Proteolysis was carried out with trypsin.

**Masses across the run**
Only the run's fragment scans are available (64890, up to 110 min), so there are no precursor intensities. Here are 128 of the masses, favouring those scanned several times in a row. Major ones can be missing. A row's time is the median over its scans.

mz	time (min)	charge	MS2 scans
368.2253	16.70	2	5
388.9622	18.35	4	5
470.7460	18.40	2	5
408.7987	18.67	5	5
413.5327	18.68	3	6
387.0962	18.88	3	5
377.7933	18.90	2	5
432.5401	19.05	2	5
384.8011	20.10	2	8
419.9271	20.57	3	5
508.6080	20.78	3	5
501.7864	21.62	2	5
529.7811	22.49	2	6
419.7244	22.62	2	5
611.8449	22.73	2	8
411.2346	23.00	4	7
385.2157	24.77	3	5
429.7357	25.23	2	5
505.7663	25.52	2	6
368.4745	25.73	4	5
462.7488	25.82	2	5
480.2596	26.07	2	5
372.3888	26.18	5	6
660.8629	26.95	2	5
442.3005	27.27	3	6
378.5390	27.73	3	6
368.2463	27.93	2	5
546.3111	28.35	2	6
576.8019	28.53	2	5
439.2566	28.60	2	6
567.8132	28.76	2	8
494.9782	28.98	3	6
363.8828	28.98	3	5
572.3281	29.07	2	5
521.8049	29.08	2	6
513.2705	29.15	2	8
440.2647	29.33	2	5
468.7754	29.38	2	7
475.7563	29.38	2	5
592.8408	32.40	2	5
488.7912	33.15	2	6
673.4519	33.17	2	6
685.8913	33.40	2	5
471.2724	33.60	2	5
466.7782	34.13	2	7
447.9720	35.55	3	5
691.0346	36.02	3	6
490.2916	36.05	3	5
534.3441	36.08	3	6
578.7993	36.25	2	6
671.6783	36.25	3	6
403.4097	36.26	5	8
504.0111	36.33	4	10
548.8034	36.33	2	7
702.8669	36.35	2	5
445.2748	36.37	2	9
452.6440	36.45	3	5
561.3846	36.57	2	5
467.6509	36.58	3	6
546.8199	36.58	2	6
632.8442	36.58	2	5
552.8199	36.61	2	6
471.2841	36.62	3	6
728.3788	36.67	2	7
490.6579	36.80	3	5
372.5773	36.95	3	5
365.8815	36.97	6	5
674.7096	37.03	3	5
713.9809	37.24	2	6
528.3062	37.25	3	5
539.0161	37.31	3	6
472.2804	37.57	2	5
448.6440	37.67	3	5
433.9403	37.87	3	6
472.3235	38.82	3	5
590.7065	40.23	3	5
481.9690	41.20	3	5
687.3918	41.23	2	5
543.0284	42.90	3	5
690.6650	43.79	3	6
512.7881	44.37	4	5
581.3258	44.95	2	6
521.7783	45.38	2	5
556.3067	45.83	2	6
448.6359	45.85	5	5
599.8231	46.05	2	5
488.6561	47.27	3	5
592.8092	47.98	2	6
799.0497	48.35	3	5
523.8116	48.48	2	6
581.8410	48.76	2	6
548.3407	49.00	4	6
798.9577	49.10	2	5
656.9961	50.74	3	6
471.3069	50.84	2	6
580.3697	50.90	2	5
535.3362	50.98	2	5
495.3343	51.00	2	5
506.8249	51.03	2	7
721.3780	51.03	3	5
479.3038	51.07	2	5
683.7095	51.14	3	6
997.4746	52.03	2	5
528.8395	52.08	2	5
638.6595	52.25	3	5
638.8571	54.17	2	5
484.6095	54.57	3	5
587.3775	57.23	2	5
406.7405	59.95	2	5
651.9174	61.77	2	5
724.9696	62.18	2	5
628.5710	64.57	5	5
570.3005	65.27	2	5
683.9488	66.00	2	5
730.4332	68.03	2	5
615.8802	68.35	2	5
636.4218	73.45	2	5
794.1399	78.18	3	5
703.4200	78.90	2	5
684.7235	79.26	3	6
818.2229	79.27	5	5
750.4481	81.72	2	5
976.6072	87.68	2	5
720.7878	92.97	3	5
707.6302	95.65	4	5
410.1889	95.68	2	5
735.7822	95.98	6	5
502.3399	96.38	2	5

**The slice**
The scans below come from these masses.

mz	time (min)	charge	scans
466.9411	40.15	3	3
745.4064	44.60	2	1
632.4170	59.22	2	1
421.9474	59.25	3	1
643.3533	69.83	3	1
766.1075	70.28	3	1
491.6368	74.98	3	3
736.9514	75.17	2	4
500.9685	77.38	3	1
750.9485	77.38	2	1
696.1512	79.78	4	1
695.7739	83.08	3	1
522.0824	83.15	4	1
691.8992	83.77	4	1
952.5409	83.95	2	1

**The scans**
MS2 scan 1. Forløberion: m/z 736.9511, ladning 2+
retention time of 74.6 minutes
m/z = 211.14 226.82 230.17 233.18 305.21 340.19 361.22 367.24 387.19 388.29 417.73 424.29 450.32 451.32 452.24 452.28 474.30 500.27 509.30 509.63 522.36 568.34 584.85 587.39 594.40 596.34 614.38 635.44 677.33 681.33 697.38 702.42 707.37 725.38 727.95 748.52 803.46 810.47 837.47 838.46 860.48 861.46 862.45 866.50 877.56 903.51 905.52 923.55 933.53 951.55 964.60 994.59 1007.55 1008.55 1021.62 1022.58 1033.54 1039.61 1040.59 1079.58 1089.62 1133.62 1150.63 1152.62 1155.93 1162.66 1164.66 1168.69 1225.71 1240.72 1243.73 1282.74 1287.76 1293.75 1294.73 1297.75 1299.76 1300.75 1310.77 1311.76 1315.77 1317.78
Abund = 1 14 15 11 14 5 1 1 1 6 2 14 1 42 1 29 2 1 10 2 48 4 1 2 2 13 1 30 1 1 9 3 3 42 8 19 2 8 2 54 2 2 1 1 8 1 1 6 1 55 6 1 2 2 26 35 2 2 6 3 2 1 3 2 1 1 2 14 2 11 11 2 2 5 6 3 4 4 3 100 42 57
Potential peptides:
1) [TMTpro]-FGSELLAK[TMTpro] (prob. 0.99)
Ions assigned: y1 (451.32) | y2 (522.36) | y3 (635.44) | y4 (748.52) | y5 (877.56) | y6 (964.60) | y7 (1021.62) | b1 (452.28) | b2 (509.30) | b3 (596.34) | b4 (725.38) | b5 (838.46) | b6 (951.55) | b7 (1022.58) | b4-H2O (707.37) | b6-H2O (933.53) | a1 (424.29) | a3 (568.34) | a4 (697.38) | a5 (810.47) | a6 (923.55) | a7 (994.59) | prec-H2O^2+ (727.95) | int(GSEL) (387.19) | intact tag (305.21)

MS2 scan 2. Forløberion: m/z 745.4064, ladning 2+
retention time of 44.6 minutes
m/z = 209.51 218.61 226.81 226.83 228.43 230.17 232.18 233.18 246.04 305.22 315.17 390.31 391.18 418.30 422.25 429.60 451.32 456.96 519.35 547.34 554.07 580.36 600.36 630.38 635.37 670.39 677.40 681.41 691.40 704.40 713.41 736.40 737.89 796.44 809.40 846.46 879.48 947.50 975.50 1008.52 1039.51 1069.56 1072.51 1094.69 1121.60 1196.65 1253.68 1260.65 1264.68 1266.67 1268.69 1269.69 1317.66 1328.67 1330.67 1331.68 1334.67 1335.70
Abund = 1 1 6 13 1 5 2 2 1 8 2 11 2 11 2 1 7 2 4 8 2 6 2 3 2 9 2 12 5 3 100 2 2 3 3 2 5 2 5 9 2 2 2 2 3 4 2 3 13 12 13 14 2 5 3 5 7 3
Potential peptides:
1) [TMTpro]-IEM[Oxidation]DTEK[TMTpro] (prob. 0.99)
Ions assigned: y1 (451.32) | y2 (580.36) | y3 (681.41) | y4 (796.44) | y6 (1072.51) | b1 (418.30) | b2 (547.34) | b4 (809.40) | y5-CH4SO (879.48) | y6-CH4SO (1008.52) | b3-CH4SO (630.38) | b5-CH4SO (846.46) | b6-CH4SO (975.50) | a1 (390.31) | a2 (519.35) | prec-CH4SO^2+ (713.41) | prec-H2O^2+ (736.40) | intact tag (305.22)

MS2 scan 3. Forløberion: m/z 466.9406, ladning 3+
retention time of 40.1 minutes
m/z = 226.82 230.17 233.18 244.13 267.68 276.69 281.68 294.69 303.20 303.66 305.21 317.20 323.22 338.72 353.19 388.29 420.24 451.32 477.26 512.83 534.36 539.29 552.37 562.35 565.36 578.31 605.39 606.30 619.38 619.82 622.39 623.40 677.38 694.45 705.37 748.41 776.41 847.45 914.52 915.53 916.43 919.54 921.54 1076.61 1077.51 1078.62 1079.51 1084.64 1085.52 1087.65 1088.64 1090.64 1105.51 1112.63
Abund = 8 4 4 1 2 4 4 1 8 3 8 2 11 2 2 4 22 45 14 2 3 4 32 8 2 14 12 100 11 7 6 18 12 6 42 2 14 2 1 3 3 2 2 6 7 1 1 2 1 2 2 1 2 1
Potential peptides:
1) [TMTpro]-N[Deamidated]GEVAATK[TMTpro] (prob. 0.99)
Ions assigned: y1 (451.32) | y2 (552.37) | y2^2+ (276.69) | y3 (623.40) | y4 (694.45) | b1 (420.24) | b2 (477.26) | b3 (606.30) | b4 (705.37) | b5 (776.41) | b6 (847.45) | y2-H2O (534.36) | y2-H2O^2+ (267.68) | y3-H2O (605.39) | y3-H2O^2+ (303.20) | y4-H2O^2+ (338.72) | a3 (578.31) | a4 (677.38) | a5 (748.41) | int(AAT) (244.13) | intact tag (305.21)

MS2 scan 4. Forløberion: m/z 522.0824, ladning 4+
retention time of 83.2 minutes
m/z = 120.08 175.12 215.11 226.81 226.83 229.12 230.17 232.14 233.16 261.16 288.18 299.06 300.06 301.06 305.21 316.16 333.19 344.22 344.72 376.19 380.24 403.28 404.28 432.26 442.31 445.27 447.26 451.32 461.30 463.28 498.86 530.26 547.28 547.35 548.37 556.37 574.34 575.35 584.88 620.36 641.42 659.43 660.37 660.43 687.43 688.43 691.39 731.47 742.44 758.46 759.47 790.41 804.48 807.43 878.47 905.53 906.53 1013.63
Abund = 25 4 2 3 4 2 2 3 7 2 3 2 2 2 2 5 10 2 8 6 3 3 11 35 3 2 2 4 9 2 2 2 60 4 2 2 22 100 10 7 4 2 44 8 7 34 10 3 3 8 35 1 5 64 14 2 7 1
Potential peptides:
1) [TMTpro]-SLDAIIGDIK[TMTpro]K[TMTpro] (prob. 0.90)
Ions assigned: y1 (451.32) | y2^2+ (442.31) | y3^2+ (498.86) | y4^2+ (556.37) | y5^2+ (584.88) | y6^2+ (641.42) | b3 (620.36) | b4 (691.39) | b5 (804.48) | intact tag (305.21)

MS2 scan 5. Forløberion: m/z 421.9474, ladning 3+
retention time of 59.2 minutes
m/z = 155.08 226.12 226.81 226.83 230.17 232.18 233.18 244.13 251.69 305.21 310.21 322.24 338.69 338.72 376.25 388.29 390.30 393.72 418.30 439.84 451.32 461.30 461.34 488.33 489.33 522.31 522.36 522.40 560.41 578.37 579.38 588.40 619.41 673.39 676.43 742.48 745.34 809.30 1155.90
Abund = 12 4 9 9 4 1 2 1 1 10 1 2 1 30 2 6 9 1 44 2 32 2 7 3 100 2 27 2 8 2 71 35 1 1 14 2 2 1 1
Potential peptides:
1) [TMTpro]-LAVPGAK[TMTpro] (prob. 0.99)
Ions assigned: y1 (451.32) | y2 (522.36) | y3 (579.38) | y4 (676.43) | y4^2+ (338.72) | b1 (418.30) | b2 (489.33) | b3 (588.40) | b5 (742.48) | a1 (390.30) | a2 (461.34) | a3 (560.41) | int(PG) (155.08) | int(PGA) (226.12) | intact tag (305.21)

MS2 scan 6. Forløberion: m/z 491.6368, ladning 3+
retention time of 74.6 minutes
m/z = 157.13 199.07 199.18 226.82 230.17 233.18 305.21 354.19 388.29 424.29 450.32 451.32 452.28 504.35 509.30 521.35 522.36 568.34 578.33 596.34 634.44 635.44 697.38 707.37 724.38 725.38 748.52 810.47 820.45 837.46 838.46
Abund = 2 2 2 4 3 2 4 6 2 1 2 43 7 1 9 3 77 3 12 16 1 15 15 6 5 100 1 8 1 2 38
The same neutral mass as scan 1, in a different charge state and at about the same time. The peaks in common include scan 1's b2, b3, b4, b5, y1, y2, y3 and y4.
Potential peptides:
1) [TMTpro]-FGSELLAK[TMTpro] (prob. 0.99)
Ions assigned: y1 (451.32) | y2 (522.36) | y3 (635.44) | y4 (748.52) | b1 (452.28) | b2 (509.30) | b3 (596.34) | b4 (725.38) | b5 (838.46) | y2-H2O (504.35) | b3-H2O (578.33) | b4-H2O (707.37) | b5-H2O (820.45) | a1 (424.29) | a3 (568.34) | a4 (697.38) | a5 (810.47) | intact tag (305.21)

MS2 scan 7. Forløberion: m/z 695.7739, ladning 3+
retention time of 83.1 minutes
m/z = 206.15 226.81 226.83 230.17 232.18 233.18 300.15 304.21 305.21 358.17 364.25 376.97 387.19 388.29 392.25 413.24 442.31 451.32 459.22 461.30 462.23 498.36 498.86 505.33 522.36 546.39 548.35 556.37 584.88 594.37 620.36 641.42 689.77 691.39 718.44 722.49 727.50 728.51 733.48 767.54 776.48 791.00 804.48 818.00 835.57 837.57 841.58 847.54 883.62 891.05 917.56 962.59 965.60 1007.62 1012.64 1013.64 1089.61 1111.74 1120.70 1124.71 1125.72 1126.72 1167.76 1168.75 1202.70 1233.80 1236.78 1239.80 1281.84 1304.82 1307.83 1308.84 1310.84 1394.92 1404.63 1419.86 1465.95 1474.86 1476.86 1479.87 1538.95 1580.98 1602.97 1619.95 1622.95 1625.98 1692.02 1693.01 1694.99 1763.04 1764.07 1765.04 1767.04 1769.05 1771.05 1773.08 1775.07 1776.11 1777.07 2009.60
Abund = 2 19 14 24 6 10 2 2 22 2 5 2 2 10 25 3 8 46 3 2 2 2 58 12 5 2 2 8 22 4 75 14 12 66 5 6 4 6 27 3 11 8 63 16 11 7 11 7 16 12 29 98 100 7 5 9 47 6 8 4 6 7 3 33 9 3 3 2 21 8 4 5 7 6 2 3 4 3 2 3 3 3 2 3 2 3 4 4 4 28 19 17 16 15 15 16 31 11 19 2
Same neutral mass as scan 4, in a different charge state and at about the same time. Recurring here: scan 4's b4, b5, y1, y2^2+, y3^2+, y4^2+, y5^2+ and y6^2+.
Potential peptides:
1) [TMTpro]-SLDAIIGDIK[TMTpro]K[TMTpro] (prob. 0.99)
Ions assigned: y1 (451.32) | y2 (883.62) | y2^2+ (442.31) | y3^2+ (498.86) | y4 (1111.74) | y4^2+ (556.37) | y5 (1168.75) | y5^2+ (584.88) | y6 (1281.84) | y6^2+ (641.42) | y7 (1394.92) | y8 (1465.95) | y8^2+ (733.48) | y9 (1580.98) | y9^2+ (791.00) | y10^2+ (847.54) | b1 (392.25) | b2 (505.33) | b3 (620.36) | b4 (691.39) | b5 (804.48) | b6 (917.56) | b8 (1089.61) | b9 (1202.70) | b10^2+ (818.00) | a1 (364.25) | a5 (776.48) | prec-H2O^3+ (689.77) | int(LDA) (300.15) | int(LDAI) (413.24) | int(IK[TMTpro]) (546.39) | int(GDIK[TMTpro]) (718.44) | intact tag (305.21)

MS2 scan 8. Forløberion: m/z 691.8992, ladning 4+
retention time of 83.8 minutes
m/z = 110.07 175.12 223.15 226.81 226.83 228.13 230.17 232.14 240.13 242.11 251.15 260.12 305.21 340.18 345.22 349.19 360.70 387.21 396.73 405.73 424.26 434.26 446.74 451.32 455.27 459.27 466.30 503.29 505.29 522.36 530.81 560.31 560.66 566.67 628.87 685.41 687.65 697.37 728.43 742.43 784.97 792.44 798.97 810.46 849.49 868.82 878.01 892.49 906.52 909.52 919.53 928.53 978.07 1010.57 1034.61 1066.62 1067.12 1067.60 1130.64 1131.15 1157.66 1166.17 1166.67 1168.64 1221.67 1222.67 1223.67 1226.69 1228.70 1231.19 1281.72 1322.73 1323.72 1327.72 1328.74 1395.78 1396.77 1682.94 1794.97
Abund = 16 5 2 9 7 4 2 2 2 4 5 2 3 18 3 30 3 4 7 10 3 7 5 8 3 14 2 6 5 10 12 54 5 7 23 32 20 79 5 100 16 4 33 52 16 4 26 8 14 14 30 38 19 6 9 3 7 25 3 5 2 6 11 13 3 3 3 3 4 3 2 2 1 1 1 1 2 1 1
Potential peptides:
1) [TMTpro]-EAQSALRPVINLTGTVLHTNLGR (prob. 0.99)
Ions assigned: y1 (175.12) | y2 (232.14) | y3 (345.22) | y4 (459.27) | y5 (560.31) | y6 (697.37) | y6^2+ (349.19) | y7 (810.46) | y7^2+ (405.73) | y8 (909.52) | y8^2+ (455.27) | y9 (1010.57) | y10 (1067.60) | y11 (1168.64) | y12 (1281.72) | y13 (1395.78) | y20^2+ (1066.62) | y21^2+ (1130.64) | y22^2+ (1166.17) | b1 (434.26) | b2 (505.29) | b7^2+ (530.81) | b8 (1157.66) | b9^2+ (628.87) | b10^2+ (685.41) | b11^2+ (742.43) | b12^2+ (798.97) | b13^2+ (849.49) | b14^2+ (878.01) | b15^2+ (928.53) | b16^2+ (978.07) | b17^2+ (1034.61) | y6-H2O^2+ (340.18) | y7-H2O (792.44) | y7-H2O^2+ (396.73) | b15-H2O^2+ (919.53) | prec-NH3^4+ (687.65) | int(LH-CO) (223.15) | int(IN) (228.13) | int(TGT-H2O) (242.11) | int(LH) (251.15) | int(TGT) (260.12) | int(PVIN) (424.26) | imm H (110.07) | intact tag (305.21) | y20^2+ isotope (1067.12) | y21^2+ isotope (1131.15) | y22^2+ isotope (1166.67) | y13 isotope (1396.77)

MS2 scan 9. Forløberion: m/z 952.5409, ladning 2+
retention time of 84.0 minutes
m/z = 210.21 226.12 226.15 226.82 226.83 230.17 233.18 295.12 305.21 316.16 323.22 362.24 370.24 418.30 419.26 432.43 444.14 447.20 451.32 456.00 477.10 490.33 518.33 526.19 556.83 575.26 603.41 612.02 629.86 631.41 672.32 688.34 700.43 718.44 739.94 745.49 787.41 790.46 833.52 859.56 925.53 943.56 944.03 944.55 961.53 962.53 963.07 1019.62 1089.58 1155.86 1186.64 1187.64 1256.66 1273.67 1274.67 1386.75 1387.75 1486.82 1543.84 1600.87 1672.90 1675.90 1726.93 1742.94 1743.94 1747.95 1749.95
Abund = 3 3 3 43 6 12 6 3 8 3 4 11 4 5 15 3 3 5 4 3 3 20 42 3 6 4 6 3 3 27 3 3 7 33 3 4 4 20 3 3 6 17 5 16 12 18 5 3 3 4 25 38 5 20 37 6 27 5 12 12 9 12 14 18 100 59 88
Potential peptides:
1) [TMTpro]-GGVISPQPAFMQLVR (prob. 0.99)
Ions assigned: y8 (961.53) | y9 (1089.58) | y10 (1186.64) | y11 (1273.67) | y12 (1386.75) | b1 (362.24) | b2 (419.26) | b3 (518.33) | b4 (631.41) | b5 (718.44) | b7 (943.56) | y3-NH3 (370.24) | b5-H2O (700.43) | b7-H2O (925.53) | a3 (490.33) | a4 (603.41) | prec-NH3^2+ (944.03) | int(PAF) (316.16) | int(PAFM) (447.20) | int(PAFMQ) (575.26) | int(PQPAFM) (672.32) | int(PAFMQL) (688.34) | intact tag (305.21)

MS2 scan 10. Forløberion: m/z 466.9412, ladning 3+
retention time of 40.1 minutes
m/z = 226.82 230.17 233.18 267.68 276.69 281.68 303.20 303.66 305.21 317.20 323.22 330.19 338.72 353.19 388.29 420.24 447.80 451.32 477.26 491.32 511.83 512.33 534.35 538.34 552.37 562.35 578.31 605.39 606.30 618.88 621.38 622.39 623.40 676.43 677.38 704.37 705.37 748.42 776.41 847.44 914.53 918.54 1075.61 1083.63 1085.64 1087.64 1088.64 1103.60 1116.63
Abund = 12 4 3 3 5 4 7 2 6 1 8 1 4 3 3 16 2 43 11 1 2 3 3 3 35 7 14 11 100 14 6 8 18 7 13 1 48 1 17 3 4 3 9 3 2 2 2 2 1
The same precursor as scan 3 and at about the same time. Shared peaks include scan 3's b3, b4, b5, b6, y1, y2, y2^2+ and y3.
Potential peptides:
1) [TMTpro]-N[Deamidated]GEVAATK[TMTpro] (prob. 0.99)
Ions assigned: y1 (451.32) | y2 (552.37) | y2^2+ (276.69) | y3 (623.40) | b1 (420.24) | b2 (477.26) | b3 (606.30) | b4 (705.37) | b5 (776.41) | b6 (847.44) | y2-H2O (534.35) | y2-H2O^2+ (267.68) | y3-H2O (605.39) | y3-H2O^2+ (303.20) | y4-H2O (676.43) | y4-H2O^2+ (338.72) | a3 (578.31) | a4 (677.38) | a5 (748.42) | intact tag (305.21)

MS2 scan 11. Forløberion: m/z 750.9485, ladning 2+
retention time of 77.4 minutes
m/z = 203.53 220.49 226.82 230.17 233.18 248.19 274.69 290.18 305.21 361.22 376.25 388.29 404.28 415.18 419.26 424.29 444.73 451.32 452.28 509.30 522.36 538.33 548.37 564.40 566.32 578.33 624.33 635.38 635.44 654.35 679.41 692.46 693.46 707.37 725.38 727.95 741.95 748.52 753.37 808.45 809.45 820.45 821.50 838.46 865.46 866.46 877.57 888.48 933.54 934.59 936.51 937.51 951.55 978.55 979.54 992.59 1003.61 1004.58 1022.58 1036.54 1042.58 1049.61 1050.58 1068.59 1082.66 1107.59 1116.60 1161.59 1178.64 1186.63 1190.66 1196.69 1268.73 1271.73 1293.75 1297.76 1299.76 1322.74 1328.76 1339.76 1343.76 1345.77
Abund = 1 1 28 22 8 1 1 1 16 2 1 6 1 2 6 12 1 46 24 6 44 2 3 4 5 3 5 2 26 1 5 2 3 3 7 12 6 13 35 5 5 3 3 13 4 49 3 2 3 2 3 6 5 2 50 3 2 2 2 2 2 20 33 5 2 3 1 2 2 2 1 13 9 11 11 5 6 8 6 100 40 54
Relative to scan 6, this peptide measures about 27.99 Da heavier. Shared peaks include that scan's b1, b2, y1, y2, y3 and y4. Moved by the same mass: scan 6's b3 to 624.33, b4 to 753.37, b5 to 866.46.
Potential peptides:
1) [TMTpro]-FGS[Formyl]ELLAK[TMTpro] (prob. 0.90)
Ions assigned: y1 (451.32) | y2 (522.36) | y3 (635.44) | y4 (748.52) | y5 (877.57) | y6 (992.59) | y7 (1049.61) | b1 (452.28) | b2 (509.30) | b3 (624.33) | b4 (753.37) | b5 (866.46) | b6 (979.54) | b7 (1050.58) | a1 (424.29) | a4 (725.38) | a5 (838.46) | a6 (951.55) | a7 (1022.58) | prec-H2O^2+ (741.95) | int(GS[Formyl]EL) (415.18) | intact tag (305.21)

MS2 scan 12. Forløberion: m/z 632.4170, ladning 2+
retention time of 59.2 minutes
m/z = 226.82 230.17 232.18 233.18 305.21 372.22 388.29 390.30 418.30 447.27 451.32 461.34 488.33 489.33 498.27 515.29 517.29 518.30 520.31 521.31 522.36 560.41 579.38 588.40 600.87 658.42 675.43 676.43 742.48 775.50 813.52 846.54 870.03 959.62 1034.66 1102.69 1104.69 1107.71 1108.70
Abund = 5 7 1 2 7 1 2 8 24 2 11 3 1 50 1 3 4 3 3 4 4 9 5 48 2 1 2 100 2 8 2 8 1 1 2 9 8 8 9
The same neutral mass as scan 5, at another charge and at about the same time. The peaks in common include that scan's b1, b2, b3, b5, y1, y2, y3 and y4.
Potential peptides:
1) [TMTpro]-LAVPGAK[TMTpro] (prob. 0.99)
Ions assigned: y1 (451.32) | y2 (522.36) | y3 (579.38) | y4 (676.43) | y5 (775.50) | y6 (846.54) | b1 (418.30) | b2 (489.33) | b3 (588.40) | b5 (742.48) | b6 (813.52) | y4-H2O (658.42) | a1 (390.30) | a2 (461.34) | a3 (560.41) | intact tag (305.21)

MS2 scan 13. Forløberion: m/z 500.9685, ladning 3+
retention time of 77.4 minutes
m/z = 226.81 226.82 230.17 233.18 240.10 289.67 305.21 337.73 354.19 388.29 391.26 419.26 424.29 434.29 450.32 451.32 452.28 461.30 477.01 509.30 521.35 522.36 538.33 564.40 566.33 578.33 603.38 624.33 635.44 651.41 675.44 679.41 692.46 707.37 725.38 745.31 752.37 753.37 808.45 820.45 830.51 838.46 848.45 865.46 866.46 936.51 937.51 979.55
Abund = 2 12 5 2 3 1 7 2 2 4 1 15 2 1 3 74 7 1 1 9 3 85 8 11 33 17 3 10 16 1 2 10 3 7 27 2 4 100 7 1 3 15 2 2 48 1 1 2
Same neutral mass as scan 11, in a different charge state and at about the same time. Recurring here: scan 11's b2, b3, b4, b5, b6, y1, y2 and y3.
Potential peptides:
1) [TMTpro]-FGS[Formyl]ELLAK[TMTpro] (prob. 0.80)
2) another sequence or form (prob. 0.20)
Ions assigned: y1 (451.32) | y2 (522.36) | y3 (635.44) | b1 (452.28) | b2 (509.30) | b3 (624.33) | b4 (753.37) | b5 (866.46) | b6 (979.55) | y1-NH3 (434.29) | b5-H2O (848.45) | a1 (424.29) | a4 (725.38) | a5 (838.46) | intact tag (305.21)

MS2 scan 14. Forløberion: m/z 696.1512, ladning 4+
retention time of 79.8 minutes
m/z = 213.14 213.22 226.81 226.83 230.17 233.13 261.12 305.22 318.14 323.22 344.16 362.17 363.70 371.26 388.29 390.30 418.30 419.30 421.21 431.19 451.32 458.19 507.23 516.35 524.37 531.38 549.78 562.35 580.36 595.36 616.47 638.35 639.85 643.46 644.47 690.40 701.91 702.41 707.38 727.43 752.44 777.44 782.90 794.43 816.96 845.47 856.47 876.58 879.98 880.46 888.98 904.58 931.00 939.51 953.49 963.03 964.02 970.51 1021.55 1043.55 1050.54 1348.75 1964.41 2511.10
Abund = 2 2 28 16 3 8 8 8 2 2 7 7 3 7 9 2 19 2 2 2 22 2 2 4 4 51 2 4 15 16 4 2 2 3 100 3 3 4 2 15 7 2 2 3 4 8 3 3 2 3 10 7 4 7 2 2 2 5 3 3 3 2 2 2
Potential peptides:
1) [TMTpro]-LLLPYTSGETK[TMTpro]NEFEK[TMTpro] (prob. 0.99)
Ions assigned: y1 (451.32) | y2 (580.36) | y3 (727.43) | y4 (856.47) | y5 (970.51) | y6^2+ (701.91) | y7^2+ (752.44) | y8^2+ (816.96) | y9^2+ (845.47) | y10^2+ (888.98) | y11^2+ (939.51) | b1 (418.30) | b2 (531.38) | b3 (644.47) | b5 (904.58) | y2-H2O (562.35) | y5-NH3 (953.49) | y10-H2O^2+ (879.98) | y10-NH3^2+ (880.46) | a1 (390.30) | a3 (616.47) | a5 (876.58) | int(PY-CO) (233.13) | int(PY) (261.12) | int(PYT-H2O) (344.16) | int(PYT) (362.17) | int(ETK[TMTpro]N) (777.44) | intact tag (305.22) | y6^2+ isotope (702.41)

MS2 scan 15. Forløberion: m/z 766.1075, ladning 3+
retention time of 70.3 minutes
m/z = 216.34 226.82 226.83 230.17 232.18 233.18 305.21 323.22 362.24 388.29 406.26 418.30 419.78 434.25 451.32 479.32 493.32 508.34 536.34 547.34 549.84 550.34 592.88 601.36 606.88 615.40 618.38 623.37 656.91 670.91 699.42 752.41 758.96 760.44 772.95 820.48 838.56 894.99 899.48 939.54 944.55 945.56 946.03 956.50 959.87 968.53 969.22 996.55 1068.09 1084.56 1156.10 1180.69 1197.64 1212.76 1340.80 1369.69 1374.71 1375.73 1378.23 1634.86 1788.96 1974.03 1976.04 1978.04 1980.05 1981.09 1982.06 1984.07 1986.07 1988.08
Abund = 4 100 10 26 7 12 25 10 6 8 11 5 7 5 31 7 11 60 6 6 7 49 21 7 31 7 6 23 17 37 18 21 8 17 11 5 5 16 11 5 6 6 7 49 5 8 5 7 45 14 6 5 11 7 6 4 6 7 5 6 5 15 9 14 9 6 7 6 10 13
Potential peptides:
1) [TMTpro]-TK[TMTpro]FNLQGFEDGK[TMTpro] (prob. 0.99)
Ions assigned: y1 (451.32) | y2 (508.34) | y3 (623.37) | y4 (752.41) | y5 (899.48) | y6 (956.50) | y7 (1084.56) | y8 (1197.64) | y11^2+ (946.03) | b1 (406.26) | b2 (838.56) | b2^2+ (419.78) | b3^2+ (493.32) | b4^2+ (550.34) | b5 (1212.76) | b5^2+ (606.88) | b6 (1340.80) | b6^2+ (670.91) | b7^2+ (699.42) | b8^2+ (772.95) | b10 (1788.96) | b10^2+ (894.99) | prec-NH3^3+ (760.44) | intact tag (305.21)

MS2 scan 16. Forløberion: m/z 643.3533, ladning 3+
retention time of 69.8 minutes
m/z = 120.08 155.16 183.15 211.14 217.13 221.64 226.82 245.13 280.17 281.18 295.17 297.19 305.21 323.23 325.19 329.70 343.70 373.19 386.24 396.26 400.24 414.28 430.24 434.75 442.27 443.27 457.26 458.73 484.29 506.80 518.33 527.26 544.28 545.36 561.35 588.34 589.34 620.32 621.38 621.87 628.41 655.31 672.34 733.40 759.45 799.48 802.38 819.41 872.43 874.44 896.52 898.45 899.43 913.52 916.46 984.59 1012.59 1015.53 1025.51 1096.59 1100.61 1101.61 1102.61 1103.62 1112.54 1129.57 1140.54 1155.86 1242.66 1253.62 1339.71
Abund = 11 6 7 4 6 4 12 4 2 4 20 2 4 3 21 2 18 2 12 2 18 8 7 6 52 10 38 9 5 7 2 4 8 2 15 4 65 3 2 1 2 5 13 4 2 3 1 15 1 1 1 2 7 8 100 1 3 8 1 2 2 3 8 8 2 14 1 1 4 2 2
Potential peptides:
1) [TMTpro]-HFPLNVPFQNGPTR (prob. 0.99)
Ions assigned: y4 (430.24) | y5 (544.28) | y6 (672.34) | y7 (819.41) | y8 (916.46) | y8^2+ (458.73) | y9 (1015.53) | y10 (1129.57) | y11 (1242.66) | y12 (1339.71) | b1 (442.27) | b1^2+ (221.64) | b2 (589.34) | b2^2+ (295.17) | b3^2+ (343.70) | b4 (799.48) | b4^2+ (400.24) | b5 (913.52) | b5^2+ (457.26) | b6 (1012.59) | b6^2+ (506.80) | y5-NH3 (527.26) | y6-NH3 (655.31) | y7-NH3 (802.38) | y8-H2O (898.45) | y8-NH3 (899.43) | a1 (414.28) | a2 (561.35) | a6 (984.59) | int(PL-CO) (183.15) | int(PL) (211.14) | int(FP-CO) (217.13) | int(FP) (245.13) | int(PLN) (325.19) | int(PFQ) (373.19) | imm F (120.08) | intact tag (305.21)

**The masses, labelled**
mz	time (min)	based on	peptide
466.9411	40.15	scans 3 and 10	[TMTpro]-N[Deamidated]GEVAATK[TMTpro]
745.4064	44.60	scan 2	[TMTpro]-IEM[Oxidation]DTEK[TMTpro]
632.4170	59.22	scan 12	[TMTpro]-LAVPGAK[TMTpro]
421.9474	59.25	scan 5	[TMTpro]-LAVPGAK[TMTpro]
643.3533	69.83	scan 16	[TMTpro]-HFPLNVPFQNGPTR
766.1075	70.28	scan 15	[TMTpro]-TK[TMTpro]FNLQGFEDGK[TMTpro]
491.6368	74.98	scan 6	[TMTpro]-FGSELLAK[TMTpro]
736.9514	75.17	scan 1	[TMTpro]-FGSELLAK[TMTpro]
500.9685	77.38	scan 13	[TMTpro]-FGS[Formyl]ELLAK[TMTpro] (uncertain)
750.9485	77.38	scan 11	[TMTpro]-FGS[Formyl]ELLAK[TMTpro]
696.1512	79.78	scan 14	[TMTpro]-LLLPYTSGETK[TMTpro]NEFEK[TMTpro]
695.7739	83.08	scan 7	[TMTpro]-SLDAIIGDIK[TMTpro]K[TMTpro]
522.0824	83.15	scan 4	[TMTpro]-SLDAIIGDIK[TMTpro]K[TMTpro]
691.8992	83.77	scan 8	[TMTpro]-EAQSALRPVINLTGTVLHTNLGR
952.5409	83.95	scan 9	[TMTpro]-GGVISPQPAFMQLVR